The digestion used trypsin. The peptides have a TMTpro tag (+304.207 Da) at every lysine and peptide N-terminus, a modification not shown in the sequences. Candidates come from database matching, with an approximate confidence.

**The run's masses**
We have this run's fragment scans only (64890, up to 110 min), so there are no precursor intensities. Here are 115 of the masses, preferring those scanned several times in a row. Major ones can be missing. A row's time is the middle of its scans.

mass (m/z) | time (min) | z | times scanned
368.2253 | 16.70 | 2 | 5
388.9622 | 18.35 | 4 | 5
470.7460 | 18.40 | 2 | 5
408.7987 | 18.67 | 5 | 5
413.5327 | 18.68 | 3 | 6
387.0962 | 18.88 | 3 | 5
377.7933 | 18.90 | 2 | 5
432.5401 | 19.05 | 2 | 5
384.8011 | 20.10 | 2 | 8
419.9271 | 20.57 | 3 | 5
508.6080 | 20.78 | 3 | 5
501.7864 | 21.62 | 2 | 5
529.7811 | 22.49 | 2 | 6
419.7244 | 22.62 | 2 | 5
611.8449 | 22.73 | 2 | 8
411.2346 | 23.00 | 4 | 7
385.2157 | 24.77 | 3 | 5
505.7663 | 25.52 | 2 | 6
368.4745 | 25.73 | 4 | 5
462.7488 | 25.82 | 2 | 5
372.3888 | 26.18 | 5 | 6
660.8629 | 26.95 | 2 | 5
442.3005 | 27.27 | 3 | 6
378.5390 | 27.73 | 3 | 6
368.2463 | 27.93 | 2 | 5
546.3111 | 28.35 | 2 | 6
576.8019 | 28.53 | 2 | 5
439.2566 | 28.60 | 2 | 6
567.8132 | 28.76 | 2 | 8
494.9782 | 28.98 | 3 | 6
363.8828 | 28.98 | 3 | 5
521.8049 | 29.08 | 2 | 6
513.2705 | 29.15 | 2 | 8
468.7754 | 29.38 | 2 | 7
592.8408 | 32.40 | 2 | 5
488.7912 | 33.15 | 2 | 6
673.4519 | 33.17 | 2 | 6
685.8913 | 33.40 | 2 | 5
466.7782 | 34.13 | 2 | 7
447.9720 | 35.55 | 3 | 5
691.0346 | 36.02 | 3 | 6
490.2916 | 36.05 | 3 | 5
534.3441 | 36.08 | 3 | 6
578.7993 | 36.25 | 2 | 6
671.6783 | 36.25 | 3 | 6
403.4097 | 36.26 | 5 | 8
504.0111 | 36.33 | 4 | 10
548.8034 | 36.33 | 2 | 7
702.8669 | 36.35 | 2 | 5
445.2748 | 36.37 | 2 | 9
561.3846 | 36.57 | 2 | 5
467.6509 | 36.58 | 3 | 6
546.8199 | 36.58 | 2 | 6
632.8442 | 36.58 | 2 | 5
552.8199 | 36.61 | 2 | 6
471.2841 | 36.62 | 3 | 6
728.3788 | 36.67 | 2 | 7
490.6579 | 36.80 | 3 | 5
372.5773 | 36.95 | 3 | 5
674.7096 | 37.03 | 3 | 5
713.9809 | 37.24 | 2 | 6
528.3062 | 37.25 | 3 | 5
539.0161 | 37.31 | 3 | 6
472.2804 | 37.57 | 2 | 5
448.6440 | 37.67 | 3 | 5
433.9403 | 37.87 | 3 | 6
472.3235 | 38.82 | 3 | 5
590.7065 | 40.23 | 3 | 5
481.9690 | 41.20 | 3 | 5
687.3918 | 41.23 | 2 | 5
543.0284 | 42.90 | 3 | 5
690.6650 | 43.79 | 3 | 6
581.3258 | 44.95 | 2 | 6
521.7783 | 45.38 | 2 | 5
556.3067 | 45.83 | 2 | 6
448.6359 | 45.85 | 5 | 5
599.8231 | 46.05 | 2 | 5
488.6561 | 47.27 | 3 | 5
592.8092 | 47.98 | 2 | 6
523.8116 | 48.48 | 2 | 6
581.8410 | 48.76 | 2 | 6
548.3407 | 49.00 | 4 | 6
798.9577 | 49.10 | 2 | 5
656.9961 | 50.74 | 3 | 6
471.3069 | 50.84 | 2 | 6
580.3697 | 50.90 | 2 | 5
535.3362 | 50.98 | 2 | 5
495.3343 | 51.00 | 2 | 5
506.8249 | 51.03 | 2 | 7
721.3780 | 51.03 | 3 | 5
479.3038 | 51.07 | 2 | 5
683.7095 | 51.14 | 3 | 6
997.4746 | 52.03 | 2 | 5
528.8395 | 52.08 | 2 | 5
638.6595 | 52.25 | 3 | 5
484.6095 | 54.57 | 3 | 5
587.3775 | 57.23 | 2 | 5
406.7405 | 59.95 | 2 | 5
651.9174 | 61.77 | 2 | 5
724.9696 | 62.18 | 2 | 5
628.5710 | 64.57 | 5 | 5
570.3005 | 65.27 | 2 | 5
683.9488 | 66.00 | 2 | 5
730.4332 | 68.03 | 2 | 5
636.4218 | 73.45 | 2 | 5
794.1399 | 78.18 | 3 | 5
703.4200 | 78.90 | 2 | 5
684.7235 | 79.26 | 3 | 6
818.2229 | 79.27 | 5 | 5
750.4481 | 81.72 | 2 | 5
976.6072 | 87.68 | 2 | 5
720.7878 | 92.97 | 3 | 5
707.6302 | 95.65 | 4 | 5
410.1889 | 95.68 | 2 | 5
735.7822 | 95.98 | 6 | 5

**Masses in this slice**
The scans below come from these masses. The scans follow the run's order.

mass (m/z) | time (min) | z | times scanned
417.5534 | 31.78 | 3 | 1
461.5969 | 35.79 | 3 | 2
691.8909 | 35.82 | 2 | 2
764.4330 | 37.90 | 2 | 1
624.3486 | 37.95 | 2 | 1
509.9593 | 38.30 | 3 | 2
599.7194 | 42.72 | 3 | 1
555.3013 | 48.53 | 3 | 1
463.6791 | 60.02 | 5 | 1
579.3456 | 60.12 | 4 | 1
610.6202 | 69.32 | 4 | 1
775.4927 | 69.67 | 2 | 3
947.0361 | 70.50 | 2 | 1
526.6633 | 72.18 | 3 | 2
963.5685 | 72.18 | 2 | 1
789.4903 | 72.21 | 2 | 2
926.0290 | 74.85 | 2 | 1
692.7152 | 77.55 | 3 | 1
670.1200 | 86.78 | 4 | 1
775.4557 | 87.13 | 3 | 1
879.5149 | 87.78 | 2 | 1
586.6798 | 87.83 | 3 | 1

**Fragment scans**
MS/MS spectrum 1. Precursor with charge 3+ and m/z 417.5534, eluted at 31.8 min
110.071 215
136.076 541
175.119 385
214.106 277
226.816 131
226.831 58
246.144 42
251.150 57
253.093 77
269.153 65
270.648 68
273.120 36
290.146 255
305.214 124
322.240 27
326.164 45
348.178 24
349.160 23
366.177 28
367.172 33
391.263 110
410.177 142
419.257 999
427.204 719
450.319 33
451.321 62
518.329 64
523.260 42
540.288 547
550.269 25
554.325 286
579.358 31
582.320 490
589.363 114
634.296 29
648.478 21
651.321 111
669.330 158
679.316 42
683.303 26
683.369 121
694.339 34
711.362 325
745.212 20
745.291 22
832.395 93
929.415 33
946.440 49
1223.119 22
Peptide: NYEIHDR
Estimated confidence: very strong, 99%
Other contenders: -
What each peak is: 175.119: y1, 290.146: y2, 427.204: y3, 214.106: y3++, 540.288: y4, 270.648: y4++, 669.330: y5, 832.395: y6, 419.257: b1, 582.320: b2, 711.362: b3, 273.120: y2-NH3, 410.177: y3-NH3, 523.260: y4-NH3, 651.321: y5-H2O, 326.164: y5-H2O++, 694.339: b3-NH3, 391.263: a1, 554.325: a2, 683.369: a3, 251.150: internal IH, 253.093: internal HD, 366.177: internal IHD, 110.071: imm(H), 136.076: imm(Y), 305.214: intact tag

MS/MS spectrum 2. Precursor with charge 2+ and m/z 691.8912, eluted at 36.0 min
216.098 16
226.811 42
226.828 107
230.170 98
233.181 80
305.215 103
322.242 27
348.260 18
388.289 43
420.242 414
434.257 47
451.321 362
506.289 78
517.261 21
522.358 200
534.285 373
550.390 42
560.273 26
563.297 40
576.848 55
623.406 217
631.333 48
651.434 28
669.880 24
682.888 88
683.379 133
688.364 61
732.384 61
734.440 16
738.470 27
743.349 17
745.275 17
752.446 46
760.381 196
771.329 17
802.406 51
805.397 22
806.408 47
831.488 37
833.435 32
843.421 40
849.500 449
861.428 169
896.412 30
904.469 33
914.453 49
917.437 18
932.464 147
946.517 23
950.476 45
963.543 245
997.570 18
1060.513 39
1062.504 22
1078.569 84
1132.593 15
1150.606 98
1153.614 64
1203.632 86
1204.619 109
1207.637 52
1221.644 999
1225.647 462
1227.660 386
Peptide: DNPETAK
Estimated confidence: very strong, 99%
Other contenders: -
What each peak is: 451.321: y1, 522.358: y2, 623.406: y3, 752.446: y4, 849.500: y5, 963.543: y6, 420.242: b1, 534.285: b2, 631.333: b3, 760.381: b4, 861.428: b5, 932.464: b6, 734.440: y4-H2O, 831.488: y5-H2O, 946.517: y6-NH3, 517.261: b2-NH3, 743.349: b4-NH3, 843.421: b5-H2O, 914.453: b6-H2O, 506.289: a2, 732.384: a4, 833.435: a5, 904.469: a6, 682.888: prec-H2O++, 683.379: prec-NH3++, 305.215: intact tag

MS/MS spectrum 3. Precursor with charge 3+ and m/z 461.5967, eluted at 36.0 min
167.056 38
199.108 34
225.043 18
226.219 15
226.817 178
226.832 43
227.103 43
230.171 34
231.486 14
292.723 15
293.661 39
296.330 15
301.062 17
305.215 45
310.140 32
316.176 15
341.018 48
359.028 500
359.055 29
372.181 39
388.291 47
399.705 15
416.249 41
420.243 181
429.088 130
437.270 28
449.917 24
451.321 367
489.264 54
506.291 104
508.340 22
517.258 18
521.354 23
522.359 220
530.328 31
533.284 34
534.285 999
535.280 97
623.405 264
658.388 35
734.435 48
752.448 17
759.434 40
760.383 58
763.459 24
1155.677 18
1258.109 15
The same neutral mass as scan 2, in a different charge state and at about the same time. Recurring here: scan 2's b1, b2, b4, y1, y2, y3 and y4.
Peptide: DNPETAK
Estimated confidence: very strong, 99%
Other contenders: -
What each peak is: 451.321: y1, 522.359: y2, 623.405: y3, 752.448: y4, 420.243: b1, 534.285: b2, 760.383: b4, 734.435: y4-H2O, 416.249: y5-H2O++, 517.258: b2-NH3, 506.291: a2, 199.108: internal PE-CO, 227.103: internal PE, 305.215: intact tag

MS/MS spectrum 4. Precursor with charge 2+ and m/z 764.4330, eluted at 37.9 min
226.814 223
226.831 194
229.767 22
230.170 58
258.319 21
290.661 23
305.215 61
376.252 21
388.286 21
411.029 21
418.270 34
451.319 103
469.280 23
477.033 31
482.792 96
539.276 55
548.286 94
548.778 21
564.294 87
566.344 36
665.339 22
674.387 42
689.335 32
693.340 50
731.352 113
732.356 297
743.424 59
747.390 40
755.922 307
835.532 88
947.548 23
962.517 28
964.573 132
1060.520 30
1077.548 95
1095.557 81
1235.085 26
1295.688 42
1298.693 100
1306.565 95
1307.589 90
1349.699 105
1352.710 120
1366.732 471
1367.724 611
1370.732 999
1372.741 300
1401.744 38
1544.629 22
Peptide: GSDELRDK
Estimated confidence: strong, 90%
Other contenders: -
What each peak is: 451.319: y1, 566.344: y2, 835.532: y4, 418.270: y4++, 964.573: y5, 482.792: y5++, 564.294: b3, 693.340: b4, 962.517: b6, 1077.548: b7, 539.276: b7++, 947.548: y5-NH3, 1060.520: b7-NH3, 665.339: a4, 755.922: prec-NH3++, 305.215: intact tag

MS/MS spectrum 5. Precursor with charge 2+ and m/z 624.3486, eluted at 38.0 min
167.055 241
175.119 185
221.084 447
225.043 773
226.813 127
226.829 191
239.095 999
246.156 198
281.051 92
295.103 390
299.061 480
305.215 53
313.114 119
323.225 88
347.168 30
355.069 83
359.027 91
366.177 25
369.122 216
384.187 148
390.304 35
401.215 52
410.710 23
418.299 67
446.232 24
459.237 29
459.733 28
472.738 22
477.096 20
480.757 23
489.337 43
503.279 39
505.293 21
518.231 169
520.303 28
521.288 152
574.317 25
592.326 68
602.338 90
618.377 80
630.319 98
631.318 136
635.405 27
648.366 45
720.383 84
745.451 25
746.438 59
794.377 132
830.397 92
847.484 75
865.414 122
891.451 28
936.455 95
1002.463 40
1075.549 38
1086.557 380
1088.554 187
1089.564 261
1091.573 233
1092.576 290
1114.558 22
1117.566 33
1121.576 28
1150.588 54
Peptide: LAEQTPER
Estimated confidence: strong, 90%
Other contenders: -
What each peak is: 175.119: y1, 401.215: y3, 630.319: y5, 830.397: y7, 418.299: b1, 489.337: b2, 618.377: b3, 746.438: b4, 847.484: b5, 384.187: y3-NH3, 390.304: a1, 305.215: intact tag
Another precursor seems to contribute: TDAQNTAAYIGNGDR, charge 3, m/z 624.31; its peaks: 347.168: y3, 518.231: y5, 521.288: b2, 592.326: b3, 631.318: y6, 720.383: b4, 794.377: y7, 865.414: y8, 936.455: y9

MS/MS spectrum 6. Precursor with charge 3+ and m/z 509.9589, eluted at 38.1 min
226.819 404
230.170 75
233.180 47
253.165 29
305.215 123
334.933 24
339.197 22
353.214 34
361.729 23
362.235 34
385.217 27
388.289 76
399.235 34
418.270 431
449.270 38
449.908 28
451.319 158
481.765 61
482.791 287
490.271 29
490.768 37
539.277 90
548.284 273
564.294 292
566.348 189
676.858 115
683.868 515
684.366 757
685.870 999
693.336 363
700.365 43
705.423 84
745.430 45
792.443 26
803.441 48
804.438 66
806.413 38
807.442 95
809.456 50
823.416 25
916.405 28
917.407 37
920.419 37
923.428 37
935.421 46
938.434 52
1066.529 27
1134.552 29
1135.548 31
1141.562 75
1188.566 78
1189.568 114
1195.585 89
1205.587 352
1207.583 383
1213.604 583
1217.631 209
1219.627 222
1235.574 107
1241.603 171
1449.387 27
Same neutral mass as scan 4, at another charge and at about the same time. The peaks in common include scan 4's b3, b4, b7++, y1, y2, y4++ and y5++.
Peptide: GSDELRDK
Estimated confidence: very strong, 99%
Other contenders: -
What each peak is: 451.319: y1, 566.348: y2, 361.729: y3++, 418.270: y4++, 482.791: y5++, 362.235: b1, 449.270: b2, 564.294: b3, 693.336: b4, 481.765: b6++, 539.277: b7++, 705.423: y3-NH3, 353.214: y3-NH3++, 385.217: internal LRD, 399.235: internal ELR, 305.215: intact tag

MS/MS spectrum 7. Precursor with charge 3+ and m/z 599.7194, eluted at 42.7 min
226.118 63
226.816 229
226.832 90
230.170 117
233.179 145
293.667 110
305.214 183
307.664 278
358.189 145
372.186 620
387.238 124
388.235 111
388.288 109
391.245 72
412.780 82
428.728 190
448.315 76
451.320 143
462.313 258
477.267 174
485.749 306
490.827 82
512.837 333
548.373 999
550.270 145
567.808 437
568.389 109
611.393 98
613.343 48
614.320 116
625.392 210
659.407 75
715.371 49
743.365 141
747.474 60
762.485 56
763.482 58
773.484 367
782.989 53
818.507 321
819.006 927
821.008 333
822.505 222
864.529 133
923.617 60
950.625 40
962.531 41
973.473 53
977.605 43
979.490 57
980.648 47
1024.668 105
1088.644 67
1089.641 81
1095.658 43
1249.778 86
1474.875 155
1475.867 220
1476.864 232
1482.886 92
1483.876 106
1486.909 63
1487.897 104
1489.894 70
Peptide: SKVTPQPK
Estimated confidence: very strong, 99%
Other contenders: -
What each peak is: 451.320: y1, 548.373: y2, 773.484: y4, 412.780: b2++, 923.617: b3, 462.313: b3++, 1024.668: b4, 512.837: b4++, 1249.778: b6, 625.392: b6++, 659.407: y3-NH3, 305.214: intact tag

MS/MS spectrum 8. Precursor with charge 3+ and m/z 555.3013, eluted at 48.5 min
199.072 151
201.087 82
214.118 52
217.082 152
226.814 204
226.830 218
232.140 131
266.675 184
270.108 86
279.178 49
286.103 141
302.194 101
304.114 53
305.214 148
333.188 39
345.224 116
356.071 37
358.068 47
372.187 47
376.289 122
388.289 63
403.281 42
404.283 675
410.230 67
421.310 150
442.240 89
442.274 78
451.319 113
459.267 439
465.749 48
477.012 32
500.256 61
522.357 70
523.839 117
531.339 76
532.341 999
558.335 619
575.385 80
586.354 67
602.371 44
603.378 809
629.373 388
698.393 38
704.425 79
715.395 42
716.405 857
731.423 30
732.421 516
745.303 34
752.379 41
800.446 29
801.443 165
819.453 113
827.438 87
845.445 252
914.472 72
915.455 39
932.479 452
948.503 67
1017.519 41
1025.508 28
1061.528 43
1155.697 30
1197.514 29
Peptide: VQAESESAVNIGR
Estimated confidence: very strong, 99%
Other contenders: -
What each peak is: 232.140: y2, 345.224: y3, 459.267: y4, 558.335: y5, 629.373: y6, 716.405: y7, 845.445: y8, 932.479: y9, 1061.528: y10, 404.283: b1, 532.341: b2, 603.378: b3, 732.421: b4, 819.453: b5, 948.503: b6, 442.240: y4-NH3, 698.393: y7-H2O, 827.438: y8-H2O, 914.472: y9-H2O, 915.455: y9-NH3, 586.354: b3-NH3, 715.395: b4-NH3, 801.443: b5-H2O, 1017.519: b7-H2O, 376.289: a1, 575.385: a3, 704.425: a4, 199.072: internal ES-H2O, 201.087: internal AE, 214.118: internal VN, 217.082: internal ES, 286.103: internal SES-H2O, 304.114: internal SES, 372.187: internal SAVN, 305.214: intact tag

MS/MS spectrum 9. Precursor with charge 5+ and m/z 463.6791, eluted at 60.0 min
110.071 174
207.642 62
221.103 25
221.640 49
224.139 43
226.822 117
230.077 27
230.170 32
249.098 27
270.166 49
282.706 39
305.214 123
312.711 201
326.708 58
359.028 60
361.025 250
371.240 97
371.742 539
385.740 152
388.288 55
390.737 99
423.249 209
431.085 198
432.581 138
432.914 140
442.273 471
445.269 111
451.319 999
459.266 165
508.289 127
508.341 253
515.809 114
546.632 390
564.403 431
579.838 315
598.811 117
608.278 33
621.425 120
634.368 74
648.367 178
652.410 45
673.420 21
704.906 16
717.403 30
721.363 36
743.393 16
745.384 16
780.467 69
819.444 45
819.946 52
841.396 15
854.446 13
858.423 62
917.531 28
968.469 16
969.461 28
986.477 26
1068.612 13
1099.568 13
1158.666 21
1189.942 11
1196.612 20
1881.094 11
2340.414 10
Peptide: HPLQHIQHLNDILK
Estimated confidence: very strong, 99%
Other contenders: -
What each peak is: 451.319: y1, 564.403: y2, 282.706: y2++, 442.273: b1, 221.640: b1++, 270.166: b2++, 652.410: b3, 326.708: b3++, 780.467: b4, 390.737: b4++, 917.531: b5, 459.266: b5++, 515.809: b6++, 1158.666: b7, 579.838: b7++, 648.367: b8++, 432.581: b8+++, 704.906: b9++, 508.289: b10+++, 819.444: b11++, 546.632: b11+++, 445.269: y5-NH3++, 634.368: y8-NH3++, 230.077: internal ND, 717.403: internal PLQHIQ, 110.071: imm(H), 305.214: intact tag, 432.914: b8+++ 13C, 819.946: b11++ 13C

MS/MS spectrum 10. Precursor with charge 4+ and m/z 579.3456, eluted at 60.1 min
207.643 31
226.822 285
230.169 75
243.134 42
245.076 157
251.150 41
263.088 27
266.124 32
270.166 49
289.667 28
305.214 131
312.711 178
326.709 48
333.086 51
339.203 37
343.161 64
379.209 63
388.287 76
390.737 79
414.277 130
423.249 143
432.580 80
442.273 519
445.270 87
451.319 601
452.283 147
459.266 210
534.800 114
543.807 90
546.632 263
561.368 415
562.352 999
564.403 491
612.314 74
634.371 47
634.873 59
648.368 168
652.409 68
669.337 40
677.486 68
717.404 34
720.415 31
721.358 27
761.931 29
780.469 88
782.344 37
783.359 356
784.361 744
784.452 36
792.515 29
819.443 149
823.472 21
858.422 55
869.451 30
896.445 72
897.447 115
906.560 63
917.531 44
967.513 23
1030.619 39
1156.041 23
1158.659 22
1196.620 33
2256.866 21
Same neutral mass as scan 9, in a different charge state and at about the same time. Recurring here: that scan's b5++, b7, b8++, b8+++, b11++, b11+++, y1 and y2.
Peptide: HPLQHIQHLNDILK
Estimated confidence: very strong, 99%
Other contenders: -
What each peak is: 451.319: y1, 564.403: y2, 677.486: y3, 792.515: y4, 906.560: y5, 442.273: b1, 270.166: b2++, 652.409: b3, 326.709: b3++, 780.469: b4, 390.737: b4++, 917.531: b5, 459.266: b5++, 1030.619: b6, 1158.659: b7, 648.368: b8++, 432.580: b8+++, 761.931: b10++, 819.443: b11++, 546.632: b11+++, 445.270: y5-NH3++, 634.371: y8-NH3++, 823.472: y11-NH3++, 414.277: a1, 251.150: internal HI, 266.124: internal QH, 339.203: internal PLQ, 343.161: internal LND, 379.209: internal LQH, 717.404: internal PLQHIQ, 305.214: intact tag, 634.873: y8-NH3++ 13C

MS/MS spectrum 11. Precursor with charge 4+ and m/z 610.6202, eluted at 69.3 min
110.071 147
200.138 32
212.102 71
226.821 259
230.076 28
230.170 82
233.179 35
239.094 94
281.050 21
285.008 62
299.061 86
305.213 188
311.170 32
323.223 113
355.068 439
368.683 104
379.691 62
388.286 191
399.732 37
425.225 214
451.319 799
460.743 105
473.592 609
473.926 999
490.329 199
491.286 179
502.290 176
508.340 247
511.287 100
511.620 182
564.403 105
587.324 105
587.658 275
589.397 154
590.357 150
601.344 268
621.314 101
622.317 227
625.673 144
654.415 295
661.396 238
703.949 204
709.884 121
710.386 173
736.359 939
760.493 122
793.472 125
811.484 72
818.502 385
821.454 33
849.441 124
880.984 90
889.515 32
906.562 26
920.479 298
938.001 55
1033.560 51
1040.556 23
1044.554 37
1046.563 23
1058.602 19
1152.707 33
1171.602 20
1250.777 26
Peptide: EGMNIAIVGKPNVGK
Estimated confidence: very strong, 99%
Other contenders: -
What each peak is: 451.319: y1, 508.340: y2, 818.502: y5, 654.415: y7++, 703.949: y8++, 760.493: y9++, 622.317: b3, 736.359: b4, 849.441: b5, 920.479: b6, 1033.560: b7, 811.484: b10++, 490.329: y2-H2O, 589.397: y3-H2O, 821.454: a5, 311.170: internal PNV, 305.213: intact tag

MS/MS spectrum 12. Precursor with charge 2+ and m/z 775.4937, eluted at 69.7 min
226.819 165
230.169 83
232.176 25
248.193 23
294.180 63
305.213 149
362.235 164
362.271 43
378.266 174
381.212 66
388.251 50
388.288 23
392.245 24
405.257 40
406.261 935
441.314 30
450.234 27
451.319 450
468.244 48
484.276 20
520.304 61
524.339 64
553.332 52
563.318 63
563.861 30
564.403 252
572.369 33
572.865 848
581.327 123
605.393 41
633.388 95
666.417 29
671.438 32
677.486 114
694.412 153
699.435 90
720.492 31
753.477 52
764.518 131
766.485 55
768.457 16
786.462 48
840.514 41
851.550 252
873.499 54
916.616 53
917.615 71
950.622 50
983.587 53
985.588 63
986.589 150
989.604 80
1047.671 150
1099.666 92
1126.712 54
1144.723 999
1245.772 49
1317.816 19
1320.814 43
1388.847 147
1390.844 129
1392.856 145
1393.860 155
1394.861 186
Peptide: TPPVSSLIK
Estimated confidence: very strong, 99%
Other contenders: -
What each peak is: 451.319: y1, 564.403: y2, 677.486: y3, 764.518: y4, 851.550: y5, 950.622: y6, 1047.671: y7, 524.339: y7++, 1144.723: y8, 572.865: y8++, 406.261: b1, 699.435: b4, 786.462: b5, 873.499: b6, 986.589: b7, 1099.666: b8, 1126.712: y8-H2O, 563.861: y8-H2O++, 768.457: b5-H2O, 378.266: a1, 572.369: a3, 671.438: a4, 766.485: prec-H2O++, 294.180: internal PPV, 381.212: internal PPVS, 468.244: internal PPVSS, 484.276: internal PVSSL, 581.327: internal PPVSSL, 305.213: intact tag
Another precursor seems to contribute: SAGIPVGVIK, charge 2, m/z 775.00; its peaks: 520.304: b3, 633.388: b4, 720.492: y4, 916.616: y6

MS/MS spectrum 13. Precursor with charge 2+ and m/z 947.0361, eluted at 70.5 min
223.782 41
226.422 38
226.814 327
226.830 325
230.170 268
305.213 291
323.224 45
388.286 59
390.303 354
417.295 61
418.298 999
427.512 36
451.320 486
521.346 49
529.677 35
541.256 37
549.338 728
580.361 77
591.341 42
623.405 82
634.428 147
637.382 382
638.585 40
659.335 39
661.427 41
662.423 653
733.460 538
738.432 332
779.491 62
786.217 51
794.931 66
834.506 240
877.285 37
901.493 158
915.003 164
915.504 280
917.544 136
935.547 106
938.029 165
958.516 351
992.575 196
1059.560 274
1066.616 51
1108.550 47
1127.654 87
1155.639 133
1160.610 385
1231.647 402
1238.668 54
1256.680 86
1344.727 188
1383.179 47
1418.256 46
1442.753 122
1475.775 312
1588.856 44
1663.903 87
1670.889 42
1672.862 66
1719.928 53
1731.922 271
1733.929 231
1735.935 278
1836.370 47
Peptide: IMIATTGYTGEK
Estimated confidence: very strong, 99%
Other contenders: -
What each peak is: 451.320: y1, 580.361: y2, 637.382: y3, 738.432: y4, 901.493: y5, 958.516: y6, 1059.560: y7, 1160.610: y8, 1231.647: y9, 1344.727: y10, 1475.775: y11, 418.298: b1, 549.338: b2, 662.423: b3, 733.460: b4, 834.506: b5, 935.547: b6, 992.575: b7, 1155.639: b8, 1256.680: b9, 1442.753: b11, 917.544: b6-H2O, 1238.668: b9-H2O, 390.303: a1, 521.346: a2, 634.428: a3, 938.029: prec-H2O++, 305.213: intact tag

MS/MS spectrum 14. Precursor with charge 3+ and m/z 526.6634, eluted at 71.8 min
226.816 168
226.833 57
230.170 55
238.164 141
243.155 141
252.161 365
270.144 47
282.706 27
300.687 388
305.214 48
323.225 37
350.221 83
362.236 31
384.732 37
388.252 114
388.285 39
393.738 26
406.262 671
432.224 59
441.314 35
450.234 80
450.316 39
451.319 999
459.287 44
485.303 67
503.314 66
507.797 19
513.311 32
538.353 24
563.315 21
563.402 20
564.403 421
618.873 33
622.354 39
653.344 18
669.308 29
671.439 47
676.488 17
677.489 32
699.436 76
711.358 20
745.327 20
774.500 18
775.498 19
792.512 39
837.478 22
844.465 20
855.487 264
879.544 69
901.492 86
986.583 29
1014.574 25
Against scan 12, this peptide measures about 28.00 Da heavier. Shared peaks include scan 12's b1, b4, y1, y2 and y3. Shifted by that mass: that scan's b6 to 901.492, b7 to 1014.574, y4 to 792.512, y5 to 879.544.
Peptide: TPPVSS[+27.9949]LIK
Estimated confidence: strong, 90%
Other contenders: -
What each peak is: 451.319: y1, 564.403: y2, 282.706: y2++, 677.489: y3, 792.512: y4, 879.544: y5, 406.262: b1, 503.314: b2, 699.436: b4, 901.492: b6, 1014.574: b7, 774.500: y4-H2O, 388.252: y4-NH3++, 485.303: b2-H2O, 671.439: a4, 986.583: a7, 305.214: intact tag

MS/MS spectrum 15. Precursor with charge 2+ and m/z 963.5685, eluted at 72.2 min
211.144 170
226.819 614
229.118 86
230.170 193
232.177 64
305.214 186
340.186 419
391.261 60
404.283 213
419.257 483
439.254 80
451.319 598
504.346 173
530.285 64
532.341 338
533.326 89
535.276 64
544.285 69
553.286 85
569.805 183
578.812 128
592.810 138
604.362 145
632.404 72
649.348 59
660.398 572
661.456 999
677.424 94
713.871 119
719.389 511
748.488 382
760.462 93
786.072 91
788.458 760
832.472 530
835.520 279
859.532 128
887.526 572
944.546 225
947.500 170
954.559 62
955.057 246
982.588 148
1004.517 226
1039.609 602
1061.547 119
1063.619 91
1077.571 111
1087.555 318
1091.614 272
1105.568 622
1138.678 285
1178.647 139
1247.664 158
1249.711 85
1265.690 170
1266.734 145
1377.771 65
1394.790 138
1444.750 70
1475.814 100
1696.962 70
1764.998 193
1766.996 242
Peptide: NLQQVGFSSPLK
Estimated confidence: very strong, 99%
Other contenders: -
What each peak is: 451.319: y1, 661.456: y3, 748.488: y4, 835.520: y5, 982.588: y6, 1039.609: y7, 1138.678: y8, 1266.734: y9, 1394.790: y10, 419.257: b1, 532.341: b2, 660.398: b3, 788.458: b4, 887.526: b5, 944.546: b6, 1091.614: b7, 1178.647: b8, 1265.690: b9, 1475.814: b11, 1249.711: y9-NH3, 1377.771: y10-NH3, 1247.664: b9-H2O, 391.261: a1, 504.346: a2, 632.404: a3, 760.462: a4, 859.532: a5, 1063.619: a7, 954.559: prec-H2O++, 955.057: prec-NH3++, 211.144: internal PL, 305.214: intact tag

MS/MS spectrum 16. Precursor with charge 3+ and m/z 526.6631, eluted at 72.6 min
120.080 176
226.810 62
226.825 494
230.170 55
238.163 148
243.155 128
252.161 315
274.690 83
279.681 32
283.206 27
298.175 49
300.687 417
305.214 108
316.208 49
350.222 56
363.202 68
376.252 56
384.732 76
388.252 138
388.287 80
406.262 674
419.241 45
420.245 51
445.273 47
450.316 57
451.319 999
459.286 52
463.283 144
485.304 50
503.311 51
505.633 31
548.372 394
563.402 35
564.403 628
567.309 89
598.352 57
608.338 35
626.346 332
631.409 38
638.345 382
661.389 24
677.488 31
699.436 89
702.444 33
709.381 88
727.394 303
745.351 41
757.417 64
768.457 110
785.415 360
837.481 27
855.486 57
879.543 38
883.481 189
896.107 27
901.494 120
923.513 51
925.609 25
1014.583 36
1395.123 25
The same precursor as scan 14. Shared peaks include that scan's b2, b4, b6, b7, y1, y2, y3 and y5.
Peptide: TPPVSS[+27.9949]LIK
Estimated confidence: strong, 85%
Other contenders: TPPVS[+27.9949]SLIK [very weak, 5%]
The fragments leave the site open.
What each peak is under the best match: 451.319: y1, 564.403: y2, 677.488: y3, 879.543: y5, 406.262: b1, 503.311: b2, 699.436: b4, 901.494: b6, 1014.583: b7, 388.252: y4-NH3++, 485.304: b2-H2O, 768.457: b5-H2O, 883.481: b6-H2O, 305.214: intact tag

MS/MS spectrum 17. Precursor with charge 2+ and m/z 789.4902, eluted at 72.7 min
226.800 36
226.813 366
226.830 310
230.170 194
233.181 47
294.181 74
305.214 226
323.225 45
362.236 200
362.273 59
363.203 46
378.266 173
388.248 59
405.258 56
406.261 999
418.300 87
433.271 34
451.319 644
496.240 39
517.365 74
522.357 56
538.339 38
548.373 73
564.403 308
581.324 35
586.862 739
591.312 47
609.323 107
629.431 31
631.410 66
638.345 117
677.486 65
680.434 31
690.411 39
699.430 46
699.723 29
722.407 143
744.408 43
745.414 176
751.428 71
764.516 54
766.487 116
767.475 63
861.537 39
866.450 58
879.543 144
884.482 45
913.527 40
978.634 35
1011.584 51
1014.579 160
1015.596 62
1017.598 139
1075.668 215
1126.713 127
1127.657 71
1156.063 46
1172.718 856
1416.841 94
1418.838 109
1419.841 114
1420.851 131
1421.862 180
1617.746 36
The same neutral mass as scan 16, at another charge and at about the same time. A modification may sit on another residue here, which would move the fragments between the two sites. Shared peaks include that scan's b1, b4, b7, y1, y2, y3 and y5.
Peptide: TPPVS[+27.9949]SLIK
Estimated confidence: strong, 85%
Other contenders: -
What each peak is: 451.319: y1, 564.403: y2, 677.486: y3, 764.516: y4, 879.543: y5, 1075.668: y7, 538.339: y7++, 1172.718: y8, 586.862: y8++, 406.261: b1, 699.430: b4, 1014.579: b7, 1127.657: b8, 861.537: y5-H2O, 378.266: a1, 294.181: internal PPV, 496.240: internal PPVS[+27.9949]S, 609.323: internal PPVS[+27.9949]SL, 305.214: intact tag

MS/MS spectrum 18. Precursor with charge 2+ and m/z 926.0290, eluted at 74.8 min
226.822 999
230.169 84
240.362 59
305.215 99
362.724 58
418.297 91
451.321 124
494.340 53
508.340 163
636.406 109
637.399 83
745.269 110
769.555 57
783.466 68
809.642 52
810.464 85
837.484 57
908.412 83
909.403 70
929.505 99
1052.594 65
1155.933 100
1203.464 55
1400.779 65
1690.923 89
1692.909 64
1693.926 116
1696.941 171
Peptide: none found

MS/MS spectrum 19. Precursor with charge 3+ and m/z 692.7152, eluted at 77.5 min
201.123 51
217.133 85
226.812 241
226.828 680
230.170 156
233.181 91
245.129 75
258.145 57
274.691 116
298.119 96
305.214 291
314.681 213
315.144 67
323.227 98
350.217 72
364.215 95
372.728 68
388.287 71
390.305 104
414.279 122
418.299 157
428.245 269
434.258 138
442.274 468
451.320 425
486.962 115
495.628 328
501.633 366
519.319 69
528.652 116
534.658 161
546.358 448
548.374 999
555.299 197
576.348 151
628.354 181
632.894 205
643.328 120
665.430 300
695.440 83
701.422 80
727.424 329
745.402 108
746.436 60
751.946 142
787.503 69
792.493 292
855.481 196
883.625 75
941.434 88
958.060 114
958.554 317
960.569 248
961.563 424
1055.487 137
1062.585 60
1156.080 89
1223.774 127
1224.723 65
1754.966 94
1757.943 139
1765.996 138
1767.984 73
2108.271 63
Peptide: HWVQWQDPFPK
Estimated confidence: very strong, 99%
Other contenders: -
What each peak is: 451.320: y1, 548.374: y2, 274.691: y2++, 695.440: y3, 792.493: y4, 442.274: b1, 628.354: b2, 314.681: b2++, 727.424: b3, 364.215: b3++, 855.481: b4, 428.245: b4++, 414.279: a1, 305.214: intact tag

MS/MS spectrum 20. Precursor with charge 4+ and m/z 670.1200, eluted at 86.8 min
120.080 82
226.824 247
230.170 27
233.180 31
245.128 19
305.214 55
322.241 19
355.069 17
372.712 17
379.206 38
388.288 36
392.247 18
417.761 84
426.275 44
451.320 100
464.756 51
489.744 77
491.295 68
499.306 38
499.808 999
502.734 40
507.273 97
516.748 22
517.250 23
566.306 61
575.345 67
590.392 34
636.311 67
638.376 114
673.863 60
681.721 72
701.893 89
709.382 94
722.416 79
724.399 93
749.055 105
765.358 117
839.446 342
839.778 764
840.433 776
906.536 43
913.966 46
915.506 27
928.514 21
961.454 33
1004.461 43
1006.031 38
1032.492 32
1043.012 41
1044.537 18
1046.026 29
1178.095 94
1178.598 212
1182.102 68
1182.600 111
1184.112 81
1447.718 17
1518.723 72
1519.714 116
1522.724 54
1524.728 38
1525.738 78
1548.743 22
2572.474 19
Peptide: SDEEGRALLAAFDFPFRK
Estimated confidence: very strong, 99%
Other contenders: -
What each peak is: 451.320: y1, 426.275: y4++, 499.808: y5++, 701.893: y9++, 638.376: y14+++, 724.399: y16+++, 392.247: b1, 507.273: b2, 636.311: b3, 765.358: b4, 489.744: b6++, 673.863: b10++, 709.382: b11++, 840.433: b13++, 913.966: b14++, 590.392: y2-NH3, 417.761: y4-NH3++, 491.295: y5-NH3++, 961.454: b6-NH3, 1032.492: b7-NH3, 516.748: b7-NH3++, 245.128: internal FP, 120.080: imm(F), 305.214: intact tag, 517.250: b7-NH3++ 13C

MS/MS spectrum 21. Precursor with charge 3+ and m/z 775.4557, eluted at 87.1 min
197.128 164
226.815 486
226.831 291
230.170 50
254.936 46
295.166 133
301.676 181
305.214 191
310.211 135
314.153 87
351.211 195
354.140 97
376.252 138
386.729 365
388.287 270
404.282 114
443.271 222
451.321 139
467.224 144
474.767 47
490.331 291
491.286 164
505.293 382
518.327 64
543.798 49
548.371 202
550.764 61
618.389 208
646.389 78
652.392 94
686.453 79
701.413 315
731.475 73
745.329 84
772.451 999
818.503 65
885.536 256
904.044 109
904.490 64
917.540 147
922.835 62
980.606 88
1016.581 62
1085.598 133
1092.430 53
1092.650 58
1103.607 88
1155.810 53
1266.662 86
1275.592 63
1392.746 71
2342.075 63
Peptide: AEPVALMSLQGKPVLY
Estimated confidence: very strong, 99%
Other contenders: -
What each peak is: 295.166: y2, 491.286: y4, 980.606: y6, 376.252: b1, 505.293: b2, 701.413: b4, 772.451: b5, 885.536: b6, 1016.581: b7, 1103.607: b8, 917.540: b12++, 646.389: y9-NH3++, 1085.598: b8-H2O, 310.211: internal PVL, 618.389: internal QGK, 686.453: internal GKPV, 731.475: internal LQGK, 305.214: intact tag

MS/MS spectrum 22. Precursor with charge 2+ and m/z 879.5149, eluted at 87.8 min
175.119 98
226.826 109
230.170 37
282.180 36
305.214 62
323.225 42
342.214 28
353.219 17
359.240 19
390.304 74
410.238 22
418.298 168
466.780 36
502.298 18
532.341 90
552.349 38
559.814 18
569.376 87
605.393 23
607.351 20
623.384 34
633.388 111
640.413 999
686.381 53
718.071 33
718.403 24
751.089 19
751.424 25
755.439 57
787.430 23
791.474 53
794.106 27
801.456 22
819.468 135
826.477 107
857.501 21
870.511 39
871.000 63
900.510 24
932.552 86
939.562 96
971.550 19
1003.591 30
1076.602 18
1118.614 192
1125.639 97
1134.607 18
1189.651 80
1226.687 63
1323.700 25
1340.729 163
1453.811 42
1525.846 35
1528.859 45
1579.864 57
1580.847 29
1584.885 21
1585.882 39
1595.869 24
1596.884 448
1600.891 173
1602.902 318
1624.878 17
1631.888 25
Peptide: LNTWIADAPIALR
Estimated confidence: very strong, 99%
Other contenders: -
What each peak is: 175.119: y1, 359.240: y3, 569.376: y5, 640.413: y6, 755.439: y7, 826.477: y8, 939.562: y9, 1125.639: y10, 1226.687: y11, 1340.729: y12, 418.298: b1, 532.341: b2, 633.388: b3, 819.468: b4, 932.552: b5, 1003.591: b6, 1118.614: b7, 1189.651: b8, 342.214: y3-NH3, 552.349: y5-NH3, 623.384: y6-NH3, 1323.700: y12-NH3, 801.456: b4-H2O, 1453.811: b11-NH3, 390.304: a1, 605.393: a3, 791.474: a4, 870.511: prec-H2O++, 871.000: prec-NH3++, 282.180: internal API, 353.219: internal APIA, 305.214: intact tag

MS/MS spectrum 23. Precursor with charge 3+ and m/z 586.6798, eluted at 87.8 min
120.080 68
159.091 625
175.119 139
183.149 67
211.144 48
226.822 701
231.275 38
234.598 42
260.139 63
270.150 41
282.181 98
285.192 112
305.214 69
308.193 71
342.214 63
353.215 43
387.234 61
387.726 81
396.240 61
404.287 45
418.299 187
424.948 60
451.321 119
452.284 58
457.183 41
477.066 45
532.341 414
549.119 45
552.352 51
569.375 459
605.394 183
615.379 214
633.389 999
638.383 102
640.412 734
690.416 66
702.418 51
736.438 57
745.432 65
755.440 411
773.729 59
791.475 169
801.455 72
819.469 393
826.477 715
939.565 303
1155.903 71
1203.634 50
The same neutral mass as scan 22, at another charge and at about the same time. Recurring here: scan 22's b3, b4, y1, y5, y6, y7, y8 and y9.
Peptide: LNTWIADAPIALR
Estimated confidence: very strong, 99%
Other contenders: -
What each peak is: 175.119: y1, 569.375: y5, 285.192: y5++, 640.412: y6, 755.440: y7, 826.477: y8, 939.565: y9, 418.299: b1, 532.341: b2, 633.389: b3, 819.469: b4, 342.214: y3-NH3, 552.352: y5-NH3, 615.379: b3-H2O, 801.455: b4-H2O, 605.394: a3, 791.475: a4, 183.149: internal PI-CO, 211.144: internal PI, 282.181: internal API, 159.091: imm(W), 305.214: intact tag

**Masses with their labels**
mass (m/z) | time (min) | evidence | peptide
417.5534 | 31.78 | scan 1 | NYEIHDR
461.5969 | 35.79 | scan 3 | DNPETAK
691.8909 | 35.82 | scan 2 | DNPETAK
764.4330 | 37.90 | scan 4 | GSDELRDK
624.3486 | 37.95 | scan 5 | LAEQTPER
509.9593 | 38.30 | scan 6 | GSDELRDK
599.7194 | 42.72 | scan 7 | SKVTPQPK
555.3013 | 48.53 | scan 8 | VQAESESAVNIGR
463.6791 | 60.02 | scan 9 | HPLQHIQHLNDILK
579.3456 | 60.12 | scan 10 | HPLQHIQHLNDILK
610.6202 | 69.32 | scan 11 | EGMNIAIVGKPNVGK
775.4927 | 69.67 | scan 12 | TPPVSSLIK
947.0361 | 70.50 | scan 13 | IMIATTGYTGEK
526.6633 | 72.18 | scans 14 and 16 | TPPVSS[+27.9949]LIK
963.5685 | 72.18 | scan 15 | NLQQVGFSSPLK
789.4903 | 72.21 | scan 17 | TPPVS[+27.9949]SLIK
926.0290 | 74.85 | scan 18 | unknown
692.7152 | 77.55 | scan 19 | HWVQWQDPFPK
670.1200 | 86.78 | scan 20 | SDEEGRALLAAFDFPFRK
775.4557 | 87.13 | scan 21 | AEPVALMSLQGKPVLY
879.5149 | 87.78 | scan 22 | LNTWIADAPIALR
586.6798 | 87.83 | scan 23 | LNTWIADAPIALR